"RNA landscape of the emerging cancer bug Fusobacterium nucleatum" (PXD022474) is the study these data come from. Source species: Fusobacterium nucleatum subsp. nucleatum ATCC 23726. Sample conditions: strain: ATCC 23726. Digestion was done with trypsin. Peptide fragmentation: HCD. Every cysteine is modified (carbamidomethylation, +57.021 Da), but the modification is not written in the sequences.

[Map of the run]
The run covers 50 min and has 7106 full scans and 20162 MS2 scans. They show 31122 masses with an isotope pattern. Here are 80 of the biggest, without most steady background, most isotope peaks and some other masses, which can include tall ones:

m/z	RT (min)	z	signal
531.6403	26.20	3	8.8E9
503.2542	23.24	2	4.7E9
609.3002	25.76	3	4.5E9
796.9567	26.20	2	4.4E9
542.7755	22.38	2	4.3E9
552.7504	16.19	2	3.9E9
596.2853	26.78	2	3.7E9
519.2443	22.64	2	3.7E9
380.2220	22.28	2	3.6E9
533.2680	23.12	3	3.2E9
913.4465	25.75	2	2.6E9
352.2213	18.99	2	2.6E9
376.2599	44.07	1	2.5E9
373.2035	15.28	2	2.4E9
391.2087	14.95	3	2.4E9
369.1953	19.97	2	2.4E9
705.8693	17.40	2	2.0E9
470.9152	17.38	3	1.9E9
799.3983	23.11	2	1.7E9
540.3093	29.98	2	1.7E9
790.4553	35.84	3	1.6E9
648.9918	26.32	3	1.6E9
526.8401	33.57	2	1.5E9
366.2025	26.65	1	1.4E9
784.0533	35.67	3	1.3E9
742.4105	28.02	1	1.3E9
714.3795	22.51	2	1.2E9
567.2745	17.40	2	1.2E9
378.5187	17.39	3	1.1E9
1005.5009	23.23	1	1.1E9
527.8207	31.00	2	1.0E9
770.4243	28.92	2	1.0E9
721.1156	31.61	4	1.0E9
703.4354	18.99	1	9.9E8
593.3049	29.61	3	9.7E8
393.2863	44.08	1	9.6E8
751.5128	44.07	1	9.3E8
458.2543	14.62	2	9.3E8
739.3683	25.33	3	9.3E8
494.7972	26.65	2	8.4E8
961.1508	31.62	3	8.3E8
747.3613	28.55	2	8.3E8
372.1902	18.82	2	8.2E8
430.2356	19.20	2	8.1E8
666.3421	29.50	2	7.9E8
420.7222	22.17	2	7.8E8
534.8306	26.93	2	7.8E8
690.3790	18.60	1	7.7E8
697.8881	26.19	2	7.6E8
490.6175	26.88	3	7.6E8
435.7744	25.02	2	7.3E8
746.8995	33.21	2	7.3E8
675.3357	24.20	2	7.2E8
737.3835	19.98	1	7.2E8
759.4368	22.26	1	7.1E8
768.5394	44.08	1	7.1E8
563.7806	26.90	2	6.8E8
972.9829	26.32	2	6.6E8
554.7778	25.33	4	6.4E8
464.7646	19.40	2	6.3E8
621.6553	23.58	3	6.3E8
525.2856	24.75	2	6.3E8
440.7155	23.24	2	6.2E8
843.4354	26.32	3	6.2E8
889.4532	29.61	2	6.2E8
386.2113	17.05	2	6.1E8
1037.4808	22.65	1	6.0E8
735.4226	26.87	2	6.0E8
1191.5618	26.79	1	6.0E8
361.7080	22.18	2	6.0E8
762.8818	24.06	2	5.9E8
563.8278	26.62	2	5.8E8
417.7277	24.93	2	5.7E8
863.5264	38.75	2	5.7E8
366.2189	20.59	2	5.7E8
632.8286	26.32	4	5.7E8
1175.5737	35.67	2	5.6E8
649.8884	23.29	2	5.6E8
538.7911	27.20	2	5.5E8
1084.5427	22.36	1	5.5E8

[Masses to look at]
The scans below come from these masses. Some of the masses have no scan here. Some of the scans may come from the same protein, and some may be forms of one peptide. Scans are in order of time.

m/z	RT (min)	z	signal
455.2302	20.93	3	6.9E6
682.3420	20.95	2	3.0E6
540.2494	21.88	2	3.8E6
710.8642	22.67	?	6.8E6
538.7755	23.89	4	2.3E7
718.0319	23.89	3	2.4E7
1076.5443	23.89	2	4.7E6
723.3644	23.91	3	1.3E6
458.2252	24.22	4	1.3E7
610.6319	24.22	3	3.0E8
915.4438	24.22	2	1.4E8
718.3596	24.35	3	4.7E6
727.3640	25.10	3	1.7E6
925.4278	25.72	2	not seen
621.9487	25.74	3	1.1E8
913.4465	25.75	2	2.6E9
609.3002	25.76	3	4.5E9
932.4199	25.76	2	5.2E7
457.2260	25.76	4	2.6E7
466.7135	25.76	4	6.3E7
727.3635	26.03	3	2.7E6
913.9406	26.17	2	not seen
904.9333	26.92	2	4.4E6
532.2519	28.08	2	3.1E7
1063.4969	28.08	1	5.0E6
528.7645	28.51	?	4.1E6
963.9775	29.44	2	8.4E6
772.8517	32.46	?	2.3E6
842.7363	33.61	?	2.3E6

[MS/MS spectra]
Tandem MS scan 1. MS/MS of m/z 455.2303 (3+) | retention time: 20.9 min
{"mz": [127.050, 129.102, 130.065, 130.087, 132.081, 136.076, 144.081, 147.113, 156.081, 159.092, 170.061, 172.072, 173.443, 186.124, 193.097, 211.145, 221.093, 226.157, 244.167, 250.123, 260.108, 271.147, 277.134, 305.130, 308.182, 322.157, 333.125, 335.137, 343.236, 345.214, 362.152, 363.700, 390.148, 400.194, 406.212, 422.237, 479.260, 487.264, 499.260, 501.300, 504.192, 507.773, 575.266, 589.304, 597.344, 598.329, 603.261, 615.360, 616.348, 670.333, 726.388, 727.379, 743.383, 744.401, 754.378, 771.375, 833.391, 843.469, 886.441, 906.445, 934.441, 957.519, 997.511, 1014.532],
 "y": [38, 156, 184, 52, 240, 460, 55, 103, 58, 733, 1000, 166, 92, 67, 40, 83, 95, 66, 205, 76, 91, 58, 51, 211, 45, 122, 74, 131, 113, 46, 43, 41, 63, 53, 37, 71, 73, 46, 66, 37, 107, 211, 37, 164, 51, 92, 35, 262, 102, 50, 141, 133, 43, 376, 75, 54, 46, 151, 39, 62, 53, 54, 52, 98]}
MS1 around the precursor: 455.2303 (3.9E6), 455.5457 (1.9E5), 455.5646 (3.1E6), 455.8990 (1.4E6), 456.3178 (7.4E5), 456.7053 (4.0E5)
Putative IDs:
* WYGNVENRTPK 0.99
Ions assigned:
129.10 → y1-H2O
130.09 → y1-NH3
136.08 → immonium Y
147.11 → y1
159.09 → immonium W
172.07 → GN internal
193.10 → YG-CO internal
221.09 → YG internal
226.16 → y2-H2O
244.17 → y2
308.18 → y5²⁺
322.16 → a2
335.14 → YGN internal
345.21 → y3
363.70 → y6-H2O²⁺
400.19 → ENR internal
422.24 → y7²⁺
479.26 → y8²⁺
499.26 → y9-NH3²⁺
504.19 → b4-NH3
507.77 → y9²⁺
589.30 → y10²⁺
597.34 → y5-H2O
598.33 → y5-NH3
603.26 → b5-NH3
615.36 → y5
726.39 → y6-H2O
727.38 → y6-NH3
744.40 → y6
843.47 → y7
957.52 → y8
997.51 → y9-NH3
1014.53 → y9

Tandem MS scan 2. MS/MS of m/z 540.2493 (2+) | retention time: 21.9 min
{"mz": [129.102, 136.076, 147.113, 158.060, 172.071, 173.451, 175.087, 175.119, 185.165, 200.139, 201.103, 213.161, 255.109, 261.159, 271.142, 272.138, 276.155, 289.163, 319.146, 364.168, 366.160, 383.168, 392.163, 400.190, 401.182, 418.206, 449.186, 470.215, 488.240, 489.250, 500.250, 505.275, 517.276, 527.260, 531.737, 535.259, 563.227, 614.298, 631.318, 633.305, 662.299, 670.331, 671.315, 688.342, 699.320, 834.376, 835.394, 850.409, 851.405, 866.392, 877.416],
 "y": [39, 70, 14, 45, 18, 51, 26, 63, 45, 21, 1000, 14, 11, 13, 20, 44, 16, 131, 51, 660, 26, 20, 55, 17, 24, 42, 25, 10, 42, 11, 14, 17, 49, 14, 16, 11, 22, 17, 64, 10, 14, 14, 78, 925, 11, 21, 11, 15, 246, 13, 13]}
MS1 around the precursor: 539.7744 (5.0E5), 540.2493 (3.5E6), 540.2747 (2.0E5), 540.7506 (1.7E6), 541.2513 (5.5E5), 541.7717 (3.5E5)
Putative IDs:
* [Acetyl]-WYGNVENR 0.90
Ions assigned:
136.08 → immonium Y
172.07 → GN internal
175.12 → y1
201.10 → a1
271.14 → GNV internal
272.14 → y2-NH3
289.16 → y2
364.17 → a2
392.16 → b2
401.18 → y3-NH3
418.21 → y3
449.19 → b3
500.25 → y4-NH3
517.28 → y4
531.74 → precursor-NH3²⁺
563.23 → b4
614.30 → y5-NH3
631.32 → y5
662.30 → b5
670.33 → y6-H2O
671.32 → y6-NH3
688.34 → y6
834.38 → y7-NH3
851.41 → y7

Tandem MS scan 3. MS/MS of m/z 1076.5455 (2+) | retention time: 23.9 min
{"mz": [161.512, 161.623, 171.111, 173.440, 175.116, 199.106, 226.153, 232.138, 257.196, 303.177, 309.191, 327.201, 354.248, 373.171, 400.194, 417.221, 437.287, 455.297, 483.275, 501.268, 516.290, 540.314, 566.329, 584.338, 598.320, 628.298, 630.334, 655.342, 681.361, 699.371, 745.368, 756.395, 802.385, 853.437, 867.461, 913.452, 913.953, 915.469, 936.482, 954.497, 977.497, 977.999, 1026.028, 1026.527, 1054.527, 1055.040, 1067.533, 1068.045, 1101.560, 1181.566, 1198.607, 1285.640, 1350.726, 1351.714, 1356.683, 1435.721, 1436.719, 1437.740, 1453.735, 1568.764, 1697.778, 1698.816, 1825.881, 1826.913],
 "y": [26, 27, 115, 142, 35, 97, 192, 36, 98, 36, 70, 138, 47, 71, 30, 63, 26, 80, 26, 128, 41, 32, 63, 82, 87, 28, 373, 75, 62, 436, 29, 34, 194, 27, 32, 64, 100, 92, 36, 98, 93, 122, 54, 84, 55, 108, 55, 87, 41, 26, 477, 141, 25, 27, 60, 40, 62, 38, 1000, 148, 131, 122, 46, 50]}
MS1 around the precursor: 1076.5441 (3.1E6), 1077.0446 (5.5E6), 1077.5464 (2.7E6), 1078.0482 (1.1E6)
Putative IDs:
* TPKKEDPASPWLGDNVNAGR 0.99
Ions assigned:
171.11 → a2
175.12 → y1
199.11 → b2
232.14 → y2
303.18 → y3
309.19 → b3-H2O
327.20 → b3
373.17 → KED internal
400.19 → y4-NH3
417.22 → y4
437.29 → b4-H2O
455.30 → b4
501.27 → KKED internal
516.29 → y5
566.33 → b5-H2O
584.34 → b5
598.32 → PKKED internal
630.33 → y6
681.36 → b6-H2O
699.37 → b6
745.37 → y7
802.39 → y8
867.46 → b8
913.45 → y17²⁺
913.95 → y17²⁺ iso1
915.47 → y9
936.48 → b9-H2O
954.50 → b9
977.50 → y18²⁺
978.00 → y18²⁺ iso1
1026.03 → y19²⁺
1026.53 → y19²⁺ iso1
1067.53 → precursor-H2O²⁺
1068.05 → precursor-NH3²⁺
1101.56 → y10
1181.57 → y11-NH3
1198.61 → y11
1285.64 → y12
1350.73 → b12
1356.68 → y13
1435.72 → y14-H2O
1436.72 → y14-NH3
1453.74 → y14
1568.76 → y15
1697.78 → y16
1825.88 → y17

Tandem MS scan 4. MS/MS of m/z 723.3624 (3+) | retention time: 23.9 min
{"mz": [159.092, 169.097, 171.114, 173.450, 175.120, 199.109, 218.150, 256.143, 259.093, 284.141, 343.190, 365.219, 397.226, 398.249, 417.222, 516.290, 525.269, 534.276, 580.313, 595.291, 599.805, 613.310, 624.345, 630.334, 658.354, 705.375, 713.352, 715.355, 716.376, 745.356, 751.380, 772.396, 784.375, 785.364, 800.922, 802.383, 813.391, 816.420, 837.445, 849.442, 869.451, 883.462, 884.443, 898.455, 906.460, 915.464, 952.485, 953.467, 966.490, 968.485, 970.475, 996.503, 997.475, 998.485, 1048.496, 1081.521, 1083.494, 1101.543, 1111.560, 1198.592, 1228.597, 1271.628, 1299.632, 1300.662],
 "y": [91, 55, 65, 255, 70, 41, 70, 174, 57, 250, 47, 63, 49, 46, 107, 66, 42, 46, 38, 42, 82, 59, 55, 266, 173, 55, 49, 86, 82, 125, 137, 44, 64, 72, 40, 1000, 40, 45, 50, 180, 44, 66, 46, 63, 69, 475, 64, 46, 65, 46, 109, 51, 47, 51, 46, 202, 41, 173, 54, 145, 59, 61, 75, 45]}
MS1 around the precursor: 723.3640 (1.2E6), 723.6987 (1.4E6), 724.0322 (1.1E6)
Putative IDs:
* TPKKEDP[Oxidation]ASPWLGDNVNAGR 0.20
* TP[Oxidation]KKEDPASPWLGDNVNAGR 0.10
Ions assigned for the first candidate:
159.09 → immonium W
171.11 → a2
175.12 → y1
199.11 → b2
256.14 → PW-CO internal
284.14 → PW internal
397.23 → PWL internal
417.22 → y4
516.29 → y5
525.27 → b10-H2O²⁺
534.28 → b10²⁺
599.81 → y11²⁺
613.31 → y6-NH3
630.33 → y6
745.36 → y7
784.38 → y8-H2O
785.36 → y8-NH3
802.38 → y8
883.46 → b8
898.46 → y9-NH3
915.46 → y9
952.49 → b9-H2O
953.47 → b9-NH3
970.48 → b9
997.48 → b19²⁺
1101.54 → y10
1198.59 → y11

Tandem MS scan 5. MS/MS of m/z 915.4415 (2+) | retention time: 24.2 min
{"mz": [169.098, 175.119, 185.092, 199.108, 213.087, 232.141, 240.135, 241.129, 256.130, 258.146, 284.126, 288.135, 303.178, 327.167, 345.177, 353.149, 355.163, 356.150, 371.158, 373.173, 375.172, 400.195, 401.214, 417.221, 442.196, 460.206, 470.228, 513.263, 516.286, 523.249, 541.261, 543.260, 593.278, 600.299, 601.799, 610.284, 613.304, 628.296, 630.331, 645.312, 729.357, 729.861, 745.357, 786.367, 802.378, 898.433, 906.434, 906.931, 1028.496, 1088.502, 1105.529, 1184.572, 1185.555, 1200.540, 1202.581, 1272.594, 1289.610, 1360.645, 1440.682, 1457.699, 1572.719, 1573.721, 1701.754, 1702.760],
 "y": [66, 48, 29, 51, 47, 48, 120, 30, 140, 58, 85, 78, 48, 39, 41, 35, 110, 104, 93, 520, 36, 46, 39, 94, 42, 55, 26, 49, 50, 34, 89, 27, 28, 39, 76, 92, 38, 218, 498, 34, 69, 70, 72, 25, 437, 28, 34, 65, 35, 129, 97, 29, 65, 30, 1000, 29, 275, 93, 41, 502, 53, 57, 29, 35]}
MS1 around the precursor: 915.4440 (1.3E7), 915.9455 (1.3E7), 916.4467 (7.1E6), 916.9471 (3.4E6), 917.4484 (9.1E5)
Compared with scan 3, the neutral mass is about 322.21 Da lighter. The peaks in common include scan 3's y1, y2, y3, y4, y5, y6, y7 and y8. Moved by the same mass: scan 3's b12 to 1028.50 (b9 here).
Putative IDs:
* KEDPASPW[Trp->Kynurenin]LGDNVNAGR 0.90
Ions assigned:
169.10 → PA internal
175.12 → y1
185.09 → SP internal
213.09 → DP internal
232.14 → y2
240.14 → b2-H2O
256.13 → PAS internal
258.15 → b2
284.13 → DPA internal
288.14 → PW[Trp->Kynurenin] internal
303.18 → y3
345.18 → a3
355.16 → b3-H2O
356.15 → b3-NH3
371.16 → DPAS internal
373.17 → b3
400.20 → y4-NH3
401.21 → PW[Trp->Kynurenin]L internal
417.22 → y4
470.23 → b4
513.26 → a5
516.29 → y5
523.25 → b5-H2O
541.26 → b5
543.26 → b10²⁺
593.28 → y11-NH3²⁺
600.30 → a6
601.80 → y11²⁺
610.28 → b6-H2O
613.30 → y6-NH3
628.30 → b6
630.33 → y6
645.31 → y12²⁺
729.36 → y14²⁺
729.86 → y14²⁺ iso1
745.36 → y7
802.38 → y8
898.43 → y9-NH3
906.43 → precursor-H2O²⁺
906.93 → precursor-NH3²⁺
1028.50 → b9
1088.50 → y10-NH3
1105.53 → y10
1184.57 → y11-H2O
1185.56 → y11-NH3
1200.54 → b11
1202.58 → y11
1272.59 → y12-NH3
1289.61 → y12
1360.65 → y13
1440.68 → y14-NH3
1457.70 → y14
1572.72 → y15
1573.72 → y15 iso1
1701.75 → y16
1702.76 → y16 iso1

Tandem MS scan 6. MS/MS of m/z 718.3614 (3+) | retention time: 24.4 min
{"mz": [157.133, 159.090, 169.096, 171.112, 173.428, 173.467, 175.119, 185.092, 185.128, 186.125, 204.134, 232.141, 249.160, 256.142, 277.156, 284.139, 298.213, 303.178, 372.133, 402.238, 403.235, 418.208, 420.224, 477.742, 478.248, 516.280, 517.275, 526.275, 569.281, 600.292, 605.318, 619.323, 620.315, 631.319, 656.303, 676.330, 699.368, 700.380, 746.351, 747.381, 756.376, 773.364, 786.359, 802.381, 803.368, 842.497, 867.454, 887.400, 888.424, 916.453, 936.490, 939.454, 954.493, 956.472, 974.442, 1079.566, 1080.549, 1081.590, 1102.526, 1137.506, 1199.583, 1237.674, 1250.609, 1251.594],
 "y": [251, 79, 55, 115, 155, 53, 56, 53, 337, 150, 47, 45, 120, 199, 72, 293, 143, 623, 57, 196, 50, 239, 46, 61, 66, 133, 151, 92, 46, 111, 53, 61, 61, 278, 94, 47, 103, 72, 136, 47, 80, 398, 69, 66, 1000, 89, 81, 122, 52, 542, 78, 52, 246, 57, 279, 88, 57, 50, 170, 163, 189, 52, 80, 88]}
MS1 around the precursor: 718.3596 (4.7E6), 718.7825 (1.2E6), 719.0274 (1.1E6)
Compared with scan 3, the neutral mass is about 0.99 Da heavier. Recurring here: scan 3's b6, b8, b9, y1, y2 and y3. Shifted by that mass: scan 3's y4 to 418.21, y5 to 517.28, y6 to 631.32, y7 to 746.35, y8 to 803.37.
Putative IDs:
* TPKKEDPASPWLGDNVN[Deamidated]AGR 0.98
Ions assigned:
159.09 → immonium W
169.10 → PA internal
171.11 → a2
175.12 → y1
185.09 → SP internal
232.14 → y2
284.14 → PW internal
303.18 → y3
418.21 → y4
477.74 → b9²⁺
478.25 → b9²⁺ iso1
517.28 → y5
526.28 → b10²⁺
600.29 → y11²⁺
619.32 → b11²⁺
631.32 → y6
699.37 → b6
746.35 → y7
803.37 → y8
867.45 → b8
916.45 → y9
936.49 → b9-H2O
954.49 → b9
1102.53 → y10
1199.58 → y11

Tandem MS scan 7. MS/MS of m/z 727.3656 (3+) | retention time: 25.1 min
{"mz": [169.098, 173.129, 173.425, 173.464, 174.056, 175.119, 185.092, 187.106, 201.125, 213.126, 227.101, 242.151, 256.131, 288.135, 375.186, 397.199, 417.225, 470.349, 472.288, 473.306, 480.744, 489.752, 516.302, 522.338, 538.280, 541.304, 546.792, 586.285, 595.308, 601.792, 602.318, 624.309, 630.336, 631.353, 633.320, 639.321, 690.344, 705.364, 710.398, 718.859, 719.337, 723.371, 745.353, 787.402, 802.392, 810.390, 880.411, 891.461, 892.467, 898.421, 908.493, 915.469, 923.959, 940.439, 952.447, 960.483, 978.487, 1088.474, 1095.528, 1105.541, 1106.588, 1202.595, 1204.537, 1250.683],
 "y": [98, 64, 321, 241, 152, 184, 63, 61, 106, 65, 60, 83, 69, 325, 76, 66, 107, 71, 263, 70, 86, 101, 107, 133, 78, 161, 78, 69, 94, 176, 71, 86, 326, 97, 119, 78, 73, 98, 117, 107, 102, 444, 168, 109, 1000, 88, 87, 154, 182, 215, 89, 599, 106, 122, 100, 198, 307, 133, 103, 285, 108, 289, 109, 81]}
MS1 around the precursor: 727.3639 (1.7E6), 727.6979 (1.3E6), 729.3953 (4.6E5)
Putative IDs:
* [Formyl]-TPKKEDPASPWLGDNVNAGR 0.30
Ions assigned:
169.10 → b3-H2O²⁺
175.12 → y1
227.10 → b2
242.15 → b4²⁺
256.13 → PAS internal
417.23 → y4
516.30 → y5
595.31 → b5-NH3
624.31 → b11-H2O²⁺
630.34 → y6
633.32 → b11²⁺
718.86 → y14-NH3²⁺
745.35 → y7
802.39 → y8
898.42 → y9-NH3
915.47 → y9

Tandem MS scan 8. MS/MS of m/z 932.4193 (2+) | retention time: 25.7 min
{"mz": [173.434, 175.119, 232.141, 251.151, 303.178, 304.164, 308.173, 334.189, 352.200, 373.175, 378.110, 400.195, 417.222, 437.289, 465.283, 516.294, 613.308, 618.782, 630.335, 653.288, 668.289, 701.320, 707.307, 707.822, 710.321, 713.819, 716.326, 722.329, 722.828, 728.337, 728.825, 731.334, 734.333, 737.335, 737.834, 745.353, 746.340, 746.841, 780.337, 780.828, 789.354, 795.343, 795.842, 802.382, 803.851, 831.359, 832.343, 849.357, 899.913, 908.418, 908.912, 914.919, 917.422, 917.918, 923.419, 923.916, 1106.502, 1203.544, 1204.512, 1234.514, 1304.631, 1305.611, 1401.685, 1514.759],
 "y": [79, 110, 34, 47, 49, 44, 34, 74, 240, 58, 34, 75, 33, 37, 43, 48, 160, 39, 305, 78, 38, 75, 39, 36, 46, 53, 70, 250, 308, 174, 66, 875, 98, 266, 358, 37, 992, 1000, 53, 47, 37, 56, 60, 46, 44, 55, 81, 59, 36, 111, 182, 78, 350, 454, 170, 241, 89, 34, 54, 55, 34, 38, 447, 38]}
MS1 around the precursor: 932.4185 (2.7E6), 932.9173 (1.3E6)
Putative IDs: none found

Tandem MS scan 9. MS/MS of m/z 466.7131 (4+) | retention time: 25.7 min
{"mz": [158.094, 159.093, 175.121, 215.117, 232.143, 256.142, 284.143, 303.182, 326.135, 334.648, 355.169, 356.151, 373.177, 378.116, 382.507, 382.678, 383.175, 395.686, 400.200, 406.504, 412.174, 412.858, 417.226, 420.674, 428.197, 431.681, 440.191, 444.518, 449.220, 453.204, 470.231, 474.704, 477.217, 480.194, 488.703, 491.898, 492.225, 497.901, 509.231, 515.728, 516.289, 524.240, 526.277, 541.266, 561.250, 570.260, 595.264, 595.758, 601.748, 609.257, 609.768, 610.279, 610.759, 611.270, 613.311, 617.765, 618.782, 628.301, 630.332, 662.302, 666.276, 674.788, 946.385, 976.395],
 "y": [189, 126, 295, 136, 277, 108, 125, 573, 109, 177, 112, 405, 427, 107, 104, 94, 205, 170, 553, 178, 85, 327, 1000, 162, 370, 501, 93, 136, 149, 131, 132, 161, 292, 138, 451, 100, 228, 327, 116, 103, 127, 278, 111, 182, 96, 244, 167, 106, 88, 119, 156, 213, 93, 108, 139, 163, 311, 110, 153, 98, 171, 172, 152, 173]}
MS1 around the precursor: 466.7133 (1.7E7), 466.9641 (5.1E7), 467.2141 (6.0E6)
Against scan 5, the neutral mass is about 33.95 Da heavier. Shared peaks include scan 5's b5, b6, y1, y2, y3, y4, y5 and y6. Moved by the same mass, divided by the ion's charge: scan 5's y11²⁺ to 618.78, y12²⁺ to 662.30.
Putative IDs:
* KEDPASPWLGDNVNAGR + a calcium ion in place of two protons (+37.947 Da) (site open) 0.90
Ions assigned:
158.09 → y1-NH3
159.09 → immonium W
175.12 → y1
215.12 → y2-NH3
232.14 → y2
284.14 → PW internal
303.18 → y3
355.17 → b3-H2O
356.15 → b3-NH3
373.18 → b3
400.20 → y4-NH3
417.23 → y4
420.67 → y8²⁺
453.20 → b4-NH3
470.23 → b4
477.22 → y9²⁺
516.29 → y5
524.24 → b5-NH3
541.27 → b5
561.25 → y10-H2O²⁺
570.26 → y10²⁺
609.26 → b11-NH3²⁺
610.28 → y11-NH3²⁺
611.27 → b6-NH3
613.31 → y6-NH3
617.77 → b11²⁺
618.78 → y11²⁺
628.30 → b6
630.33 → y6
662.30 → y12²⁺
666.28 → b12-NH3²⁺
674.79 → b12²⁺

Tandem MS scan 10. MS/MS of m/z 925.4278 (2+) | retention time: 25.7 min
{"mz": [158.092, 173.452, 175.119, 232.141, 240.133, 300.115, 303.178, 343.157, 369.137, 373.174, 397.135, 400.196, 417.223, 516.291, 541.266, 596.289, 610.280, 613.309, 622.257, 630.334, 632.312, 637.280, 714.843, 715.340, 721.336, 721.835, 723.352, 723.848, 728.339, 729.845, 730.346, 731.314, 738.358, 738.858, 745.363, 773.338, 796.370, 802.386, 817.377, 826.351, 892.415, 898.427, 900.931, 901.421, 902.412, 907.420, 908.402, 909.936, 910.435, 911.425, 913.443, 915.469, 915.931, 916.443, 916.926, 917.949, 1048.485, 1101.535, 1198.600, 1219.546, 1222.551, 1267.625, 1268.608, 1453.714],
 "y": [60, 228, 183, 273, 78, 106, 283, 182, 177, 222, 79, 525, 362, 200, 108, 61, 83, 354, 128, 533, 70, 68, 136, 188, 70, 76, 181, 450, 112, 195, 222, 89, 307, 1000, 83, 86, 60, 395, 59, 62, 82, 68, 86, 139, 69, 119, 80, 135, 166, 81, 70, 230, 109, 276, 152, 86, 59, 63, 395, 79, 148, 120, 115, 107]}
Against scan 9, the neutral mass is about 13.98 Da lighter. Recurring here: that scan's y1, y2, y3, y4, y5 and y6.
Putative IDs:
* KEDPASPWLGDNVNAGR + an aluminium ion in place of three protons (+23.958 Da) (site open) 0.90
Ions assigned:
158.09 → y1-NH3
175.12 → y1
232.14 → y2
240.13 → b2-H2O
303.18 → y3
369.14 → a3
397.14 → b3
400.20 → y4-NH3
417.22 → y4
516.29 → y5
613.31 → y6-NH3
630.33 → y6
728.34 → y7-NH3
745.36 → y7
802.39 → y8
915.47 → y9
1198.60 → y11
1267.63 → y12-H2O
1268.61 → y12-NH3
1453.71 → y14

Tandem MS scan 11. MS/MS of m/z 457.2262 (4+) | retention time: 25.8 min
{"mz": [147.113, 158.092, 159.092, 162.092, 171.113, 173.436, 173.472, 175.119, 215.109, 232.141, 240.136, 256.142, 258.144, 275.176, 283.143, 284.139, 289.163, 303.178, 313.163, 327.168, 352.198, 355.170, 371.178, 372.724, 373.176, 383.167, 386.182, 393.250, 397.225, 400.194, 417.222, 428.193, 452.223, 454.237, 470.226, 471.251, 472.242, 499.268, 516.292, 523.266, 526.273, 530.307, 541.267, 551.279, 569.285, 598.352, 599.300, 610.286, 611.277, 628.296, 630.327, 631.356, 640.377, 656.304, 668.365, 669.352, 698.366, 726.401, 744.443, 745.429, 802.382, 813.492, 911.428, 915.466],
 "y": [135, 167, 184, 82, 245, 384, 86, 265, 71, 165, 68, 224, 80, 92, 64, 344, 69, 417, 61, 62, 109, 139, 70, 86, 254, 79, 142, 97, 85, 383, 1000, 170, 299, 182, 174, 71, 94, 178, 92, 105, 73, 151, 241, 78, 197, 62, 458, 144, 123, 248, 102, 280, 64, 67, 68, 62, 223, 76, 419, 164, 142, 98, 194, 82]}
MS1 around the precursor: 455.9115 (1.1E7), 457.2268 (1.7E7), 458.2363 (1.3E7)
Compared with scan 5, the neutral mass is about 3.99 Da lighter. Shared peaks include that scan's b6, y1, y2, y3, y4, y5, y6 and y8.
Putative IDs:
* KEDPASPWLGDNVNAGR 0.99
Ions assigned:
158.09 → y1-NH3
159.09 → immonium W
175.12 → y1
232.14 → y2
240.14 → b2-H2O
258.14 → b2
284.14 → PW internal
303.18 → y3
373.18 → b3
397.23 → PWL internal
400.19 → y4-NH3
417.22 → y4
470.23 → b4
499.27 → y5-NH3
516.29 → y5
541.27 → b5
551.28 → y10²⁺
610.29 → b6-H2O
611.28 → b6-NH3
628.30 → b6
630.33 → y6
802.38 → y8
911.43 → b8
915.47 → y9
Probably mixed in: GILTHFVK [z=2] - y1 147.11, b2 171.11, y3 393.25, y4 530.31, y5 631.36, y6 744.44

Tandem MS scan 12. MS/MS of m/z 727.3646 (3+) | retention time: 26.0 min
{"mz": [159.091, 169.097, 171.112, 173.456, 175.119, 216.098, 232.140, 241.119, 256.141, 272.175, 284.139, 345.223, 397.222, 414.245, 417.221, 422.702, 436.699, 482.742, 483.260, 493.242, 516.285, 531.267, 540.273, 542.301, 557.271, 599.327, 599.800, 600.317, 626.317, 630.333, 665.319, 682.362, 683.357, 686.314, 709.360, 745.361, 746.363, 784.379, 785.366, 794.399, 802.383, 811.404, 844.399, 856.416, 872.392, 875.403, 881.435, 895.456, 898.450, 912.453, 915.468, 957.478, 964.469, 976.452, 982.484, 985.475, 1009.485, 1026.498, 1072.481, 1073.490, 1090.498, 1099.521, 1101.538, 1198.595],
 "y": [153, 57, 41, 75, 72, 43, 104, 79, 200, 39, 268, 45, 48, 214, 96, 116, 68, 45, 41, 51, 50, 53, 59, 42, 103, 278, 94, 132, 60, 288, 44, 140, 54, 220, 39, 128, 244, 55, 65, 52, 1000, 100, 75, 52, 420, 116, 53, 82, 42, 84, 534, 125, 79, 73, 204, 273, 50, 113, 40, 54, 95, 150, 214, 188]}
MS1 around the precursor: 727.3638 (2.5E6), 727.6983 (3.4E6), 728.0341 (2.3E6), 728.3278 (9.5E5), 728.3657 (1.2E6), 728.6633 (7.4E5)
Putative IDs:
* TPKK[Formyl]EDPASPWLGDNVNAGR 0.40
* TPK[Formyl]KEDPASPWLGDNVNAGR 0.35
* [Formyl]-TPKKEDPASPWLGDNVNAGR 0.15
Ions assigned for the first candidate:
159.09 → immonium W
169.10 → PA internal
171.11 → a2
175.12 → y1
232.14 → y2
284.14 → PW internal
397.22 → PWL internal
417.22 → y4
482.74 → b9-H2O²⁺
516.29 → y5
531.27 → b10-H2O²⁺
540.27 → b10²⁺
599.80 → y11²⁺
626.32 → PKK[Formyl]ED internal
630.33 → y6
709.36 → b6-H2O
745.36 → y7
784.38 → y8-H2O
785.37 → y8-NH3
802.38 → y8
895.46 → b8
898.45 → y9-NH3
915.47 → y9
964.47 → b9-H2O
982.48 → b9
1101.54 → y10
1198.60 → y11

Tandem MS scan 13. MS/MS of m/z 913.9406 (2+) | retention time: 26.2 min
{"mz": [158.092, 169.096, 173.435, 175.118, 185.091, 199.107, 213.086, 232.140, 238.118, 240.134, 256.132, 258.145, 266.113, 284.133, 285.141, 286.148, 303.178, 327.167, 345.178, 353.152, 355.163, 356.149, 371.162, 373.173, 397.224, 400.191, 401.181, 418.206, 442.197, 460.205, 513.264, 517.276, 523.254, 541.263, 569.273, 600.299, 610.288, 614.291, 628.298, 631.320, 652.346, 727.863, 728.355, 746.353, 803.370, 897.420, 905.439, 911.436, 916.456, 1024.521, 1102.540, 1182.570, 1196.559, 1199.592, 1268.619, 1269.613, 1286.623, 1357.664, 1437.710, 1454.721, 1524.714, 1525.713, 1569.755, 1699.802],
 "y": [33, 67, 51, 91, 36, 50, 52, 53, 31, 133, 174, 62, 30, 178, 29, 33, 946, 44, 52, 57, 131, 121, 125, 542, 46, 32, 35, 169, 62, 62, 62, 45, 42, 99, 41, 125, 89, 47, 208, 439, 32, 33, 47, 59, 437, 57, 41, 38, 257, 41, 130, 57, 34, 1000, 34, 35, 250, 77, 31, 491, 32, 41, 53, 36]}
Relative to scan 11, this peptide measures about 0.99 Da heavier. Recurring here: that scan's b2, b3, b5, b6, b8, y1, y2 and y3. Moved by the same mass: that scan's y4 to 418.21, y5 to 517.28, y6 to 631.32, y8 to 803.37, y9 to 916.46.
Putative IDs:
* KEDPASPWLGDNVN[Deamidated]AGR 0.98
Ions assigned:
158.09 → y1-NH3
175.12 → y1
232.14 → y2
238.12 → PAS-H2O internal
240.13 → b2-H2O
256.13 → PAS internal
258.15 → b2
286.15 → y3-NH3
303.18 → y3
345.18 → a3
355.16 → b3-H2O
356.15 → b3-NH3
371.16 → DPAS internal
373.17 → b3
397.22 → PWL internal
401.18 → y4-NH3
418.21 → y4
517.28 → y5
523.25 → b5-H2O
541.26 → b5
569.27 → PWLGD internal
600.30 → y11²⁺
610.29 → b6-H2O
614.29 → y6-NH3
628.30 → b6
631.32 → y6
652.35 → PASPWL internal
727.86 → y14²⁺
746.35 → y7
803.37 → y8
905.44 → precursor-NH3²⁺
911.44 → b8
916.46 → y9
1024.52 → b9
1102.54 → y10
1182.57 → y11-NH3
1196.56 → b11
1199.59 → y11
1268.62 → y12-H2O
1269.61 → y12-NH3
1286.62 → y12
1357.66 → y13
1437.71 → y14-NH3
1454.72 → y14
1524.71 → b14
1525.71 → b14 iso1
1569.76 → y15

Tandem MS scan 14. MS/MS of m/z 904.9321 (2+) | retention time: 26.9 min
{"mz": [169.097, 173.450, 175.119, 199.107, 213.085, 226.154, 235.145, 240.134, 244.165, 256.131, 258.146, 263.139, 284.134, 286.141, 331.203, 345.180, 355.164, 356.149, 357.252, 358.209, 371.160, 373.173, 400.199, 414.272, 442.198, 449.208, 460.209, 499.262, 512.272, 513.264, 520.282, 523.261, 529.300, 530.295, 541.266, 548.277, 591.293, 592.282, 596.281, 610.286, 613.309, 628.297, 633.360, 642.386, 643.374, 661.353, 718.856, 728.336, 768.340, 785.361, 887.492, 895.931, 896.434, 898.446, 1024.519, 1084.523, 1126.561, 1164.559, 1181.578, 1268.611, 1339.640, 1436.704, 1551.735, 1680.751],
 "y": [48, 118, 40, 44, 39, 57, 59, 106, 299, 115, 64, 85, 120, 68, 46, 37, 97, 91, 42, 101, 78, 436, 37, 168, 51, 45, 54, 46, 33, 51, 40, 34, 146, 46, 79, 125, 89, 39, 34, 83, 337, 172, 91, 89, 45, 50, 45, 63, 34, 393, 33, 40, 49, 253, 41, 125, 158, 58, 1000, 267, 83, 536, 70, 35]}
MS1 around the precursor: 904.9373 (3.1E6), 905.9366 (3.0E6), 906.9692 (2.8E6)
Relative to scan 11, this peptide measures about 17.03 Da lighter. Shared peaks include that scan's b2, b3, b5, b6 and y1. Moved by the same mass: scan 11's y4 to 400.20, y5 to 499.26, y6 to 613.31, y8 to 785.36, y9 to 898.45.
Putative IDs:
* KEDPASPWLGDNVN[Ammonia-loss]AGR 0.60
* KEDPASPWLGDN[Ammonia-loss]VNAGR 0.10
Ions assigned for the first candidate:
169.10 → PA internal
175.12 → y1
240.13 → b2-H2O
256.13 → PAS internal
258.15 → b2
286.14 → LGD internal
345.18 → a3
355.16 → b3-H2O
356.15 → b3-NH3
371.16 → DPAS internal
373.17 → b3
400.20 → y4
499.26 → y5
523.26 → b5-H2O
541.27 → b5
591.29 → y11²⁺
596.28 → y6-NH3
610.29 → b6-H2O
613.31 → y6
628.30 → b6
718.86 → y14²⁺
728.34 → y7
768.34 → y8-NH3
785.36 → y8
895.93 → precursor-H2O²⁺
896.43 → precursor-NH3²⁺
898.45 → y9
1024.52 → b9
1084.52 → y10
1164.56 → y11-NH3
1181.58 → y11
1268.61 → y12
1339.64 → y13
1436.70 → y14
1551.74 → y15
1680.75 → y16

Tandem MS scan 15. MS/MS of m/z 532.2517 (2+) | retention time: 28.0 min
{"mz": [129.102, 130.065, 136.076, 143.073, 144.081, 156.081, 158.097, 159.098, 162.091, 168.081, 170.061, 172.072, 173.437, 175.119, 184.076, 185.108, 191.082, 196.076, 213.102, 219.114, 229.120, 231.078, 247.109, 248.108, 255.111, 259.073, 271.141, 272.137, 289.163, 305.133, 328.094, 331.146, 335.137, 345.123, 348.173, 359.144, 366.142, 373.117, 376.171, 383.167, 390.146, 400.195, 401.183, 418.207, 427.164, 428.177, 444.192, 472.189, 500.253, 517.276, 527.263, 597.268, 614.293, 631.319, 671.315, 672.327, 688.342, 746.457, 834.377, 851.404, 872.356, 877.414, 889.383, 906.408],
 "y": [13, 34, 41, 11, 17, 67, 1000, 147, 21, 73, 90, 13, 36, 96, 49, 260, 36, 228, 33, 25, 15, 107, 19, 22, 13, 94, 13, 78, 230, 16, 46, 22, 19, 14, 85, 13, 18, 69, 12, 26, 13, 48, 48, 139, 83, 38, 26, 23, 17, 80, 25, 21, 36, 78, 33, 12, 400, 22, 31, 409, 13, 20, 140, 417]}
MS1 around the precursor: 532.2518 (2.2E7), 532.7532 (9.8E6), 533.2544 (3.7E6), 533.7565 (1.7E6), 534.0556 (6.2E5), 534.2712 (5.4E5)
Relative to scan 2, the neutral mass is about 16.00 Da lighter. The peaks in common include that scan's y1, y2, y3, y4, y5, y6 and y7. Moved by the same mass: scan 2's b2 to 376.17.
Putative IDs:
* [Delta:H(2)C(2)]-WYGNVENR 0.85
Ions assigned:
136.08 → immonium Y
172.07 → GN internal
175.12 → y1
185.11 → a1
213.10 → b1
229.12 → VE internal
271.14 → GNV internal
272.14 → y2-NH3
289.16 → y2
335.14 → YGN internal
348.17 → a2
376.17 → b2
400.20 → y3-H2O
401.18 → y3-NH3
418.21 → y3
500.25 → y4-NH3
517.28 → y4
614.29 → y5-NH3
631.32 → y5
671.32 → y6-NH3
688.34 → y6
834.38 → y7-NH3
851.40 → y7
872.36 → b7-NH3
889.38 → b7

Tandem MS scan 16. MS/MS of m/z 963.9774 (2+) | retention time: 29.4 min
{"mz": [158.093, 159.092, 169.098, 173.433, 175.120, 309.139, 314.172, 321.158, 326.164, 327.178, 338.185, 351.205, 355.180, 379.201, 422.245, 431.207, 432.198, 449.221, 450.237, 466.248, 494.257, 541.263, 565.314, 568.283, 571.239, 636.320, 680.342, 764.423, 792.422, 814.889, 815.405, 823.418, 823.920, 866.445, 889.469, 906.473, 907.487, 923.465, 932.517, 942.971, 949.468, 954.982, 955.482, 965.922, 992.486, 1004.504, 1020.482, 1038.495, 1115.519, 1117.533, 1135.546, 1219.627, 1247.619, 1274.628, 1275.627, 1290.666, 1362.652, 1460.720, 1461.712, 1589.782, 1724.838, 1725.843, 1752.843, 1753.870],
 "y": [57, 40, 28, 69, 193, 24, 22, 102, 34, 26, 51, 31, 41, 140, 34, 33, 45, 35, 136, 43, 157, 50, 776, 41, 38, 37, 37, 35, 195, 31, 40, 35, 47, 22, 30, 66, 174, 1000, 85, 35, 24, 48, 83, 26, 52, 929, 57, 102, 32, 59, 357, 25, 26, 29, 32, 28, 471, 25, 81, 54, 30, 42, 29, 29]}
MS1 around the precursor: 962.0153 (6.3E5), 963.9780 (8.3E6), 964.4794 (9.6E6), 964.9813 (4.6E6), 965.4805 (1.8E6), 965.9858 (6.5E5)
Putative IDs:
* EVAPAWRPN[Ammonia-loss]GSVDVQYR 0.75
Ions assigned:
158.09 → y1-NH3
159.09 → immonium W
169.10 → AP internal
175.12 → y1
314.17 → VDV internal
321.16 → y2-NH3
338.19 → y2
355.18 → PAW internal
379.20 → b4-H2O
449.22 → y3-NH3
450.24 → b5-H2O
466.25 → y3
565.31 → y4
636.32 → b6-H2O
680.34 → y5
792.42 → b7-H2O
866.45 → y7
889.47 → b8-H2O
907.49 → b8
923.47 → y8
954.98 → precursor-H2O²⁺
955.48 → precursor-NH3²⁺
1004.50 → b9
1020.48 → y9
1117.53 → y10
1219.63 → a12
1247.62 → b12
1362.65 → b13
1461.71 → b14
1589.78 → b15
1752.84 → b16

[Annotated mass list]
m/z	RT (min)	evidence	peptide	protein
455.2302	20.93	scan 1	WYGNVENRTPK	Major outer membrane protein (D5RCR8)
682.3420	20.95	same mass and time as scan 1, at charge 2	WYGNVENRTPK	Major outer membrane protein (D5RCR8)
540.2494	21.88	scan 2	[Acetyl]-WYGNVENR	Major outer membrane protein (D5RCR8)
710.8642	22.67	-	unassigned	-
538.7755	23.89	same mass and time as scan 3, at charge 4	TPKKEDPASPWLGDNVNAGR	Major outer membrane protein (D5RCR8)
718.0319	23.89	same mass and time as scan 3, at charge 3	TPKKEDPASPWLGDNVNAGR	Major outer membrane protein (D5RCR8)
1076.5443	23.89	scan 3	TPKKEDPASPWLGDNVNAGR	Major outer membrane protein (D5RCR8)
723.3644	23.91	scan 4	TPKKEDP[Oxidation]ASPWLGDNVNAGR (only a guess)	Major outer membrane protein (D5RCR8), if the peptide is right
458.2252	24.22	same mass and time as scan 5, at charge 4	KEDPASPW[Trp->Kynurenin]LGDNVNAGR	Major outer membrane protein (D5RCR8)
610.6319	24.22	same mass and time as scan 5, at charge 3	KEDPASPW[Trp->Kynurenin]LGDNVNAGR	Major outer membrane protein (D5RCR8)
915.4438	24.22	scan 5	KEDPASPW[Trp->Kynurenin]LGDNVNAGR	Major outer membrane protein (D5RCR8)
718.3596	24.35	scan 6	TPKKEDPASPWLGDNVN[Deamidated]AGR	Major outer membrane protein (D5RCR8)
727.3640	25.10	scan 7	[Formyl]-TPKKEDPASPWLGDNVNAGR (only a guess)	Major outer membrane protein (D5RCR8), if the peptide is right
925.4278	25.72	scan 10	KEDPASPWLGDNVNAGR, carrying an aluminium ion in place of three protons (+23.958 Da) at an undetermined site	Major outer membrane protein (D5RCR8)
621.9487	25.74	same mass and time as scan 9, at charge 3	KEDPASPWLGDNVNAGR with a calcium ion in place of two protons (+37.947 Da); the site is not settled	Major outer membrane protein (D5RCR8)
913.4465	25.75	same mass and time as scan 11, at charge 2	KEDPASPWLGDNVNAGR	Major outer membrane protein (D5RCR8)
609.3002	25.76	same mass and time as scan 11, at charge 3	KEDPASPWLGDNVNAGR	Major outer membrane protein (D5RCR8)
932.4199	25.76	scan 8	unassigned	-
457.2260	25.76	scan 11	KEDPASPWLGDNVNAGR	Major outer membrane protein (D5RCR8)
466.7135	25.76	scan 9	KEDPASPWLGDNVNAGR, carrying a calcium ion in place of two protons (+37.947 Da) at an undetermined site	Major outer membrane protein (D5RCR8)
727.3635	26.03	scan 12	TPKK[Formyl]EDPASPWLGDNVNAGR (site uncertain)	Major outer membrane protein (D5RCR8)
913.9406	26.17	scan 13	KEDPASPWLGDNVN[Deamidated]AGR	Major outer membrane protein (D5RCR8)
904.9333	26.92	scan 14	KEDPASPWLGDNVN[Ammonia-loss]AGR (uncertain)	Major outer membrane protein (D5RCR8), if the peptide is right
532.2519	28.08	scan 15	[Delta:H(2)C(2)]-WYGNVENR	Major outer membrane protein (D5RCR8)
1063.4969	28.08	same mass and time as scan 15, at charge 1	[Delta:H(2)C(2)]-WYGNVENR	Major outer membrane protein (D5RCR8)
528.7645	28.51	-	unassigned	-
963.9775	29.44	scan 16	EVAPAWRPN[Ammonia-loss]GSVDVQYR (uncertain)	Major outer membrane protein (D5RCR8), if the peptide is right
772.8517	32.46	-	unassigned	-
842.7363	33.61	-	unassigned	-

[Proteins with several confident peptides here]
- Scans 1, 2, 3, 5, 6, 9, 10, 11, 12, 13 and 15: 4 peptides of Major outer membrane protein (HMPREF0397_1003, D5RCR8). These scans cover residues 66-93 of its 368 residues. Scans 4, 7, 14 and 16 may belong here too.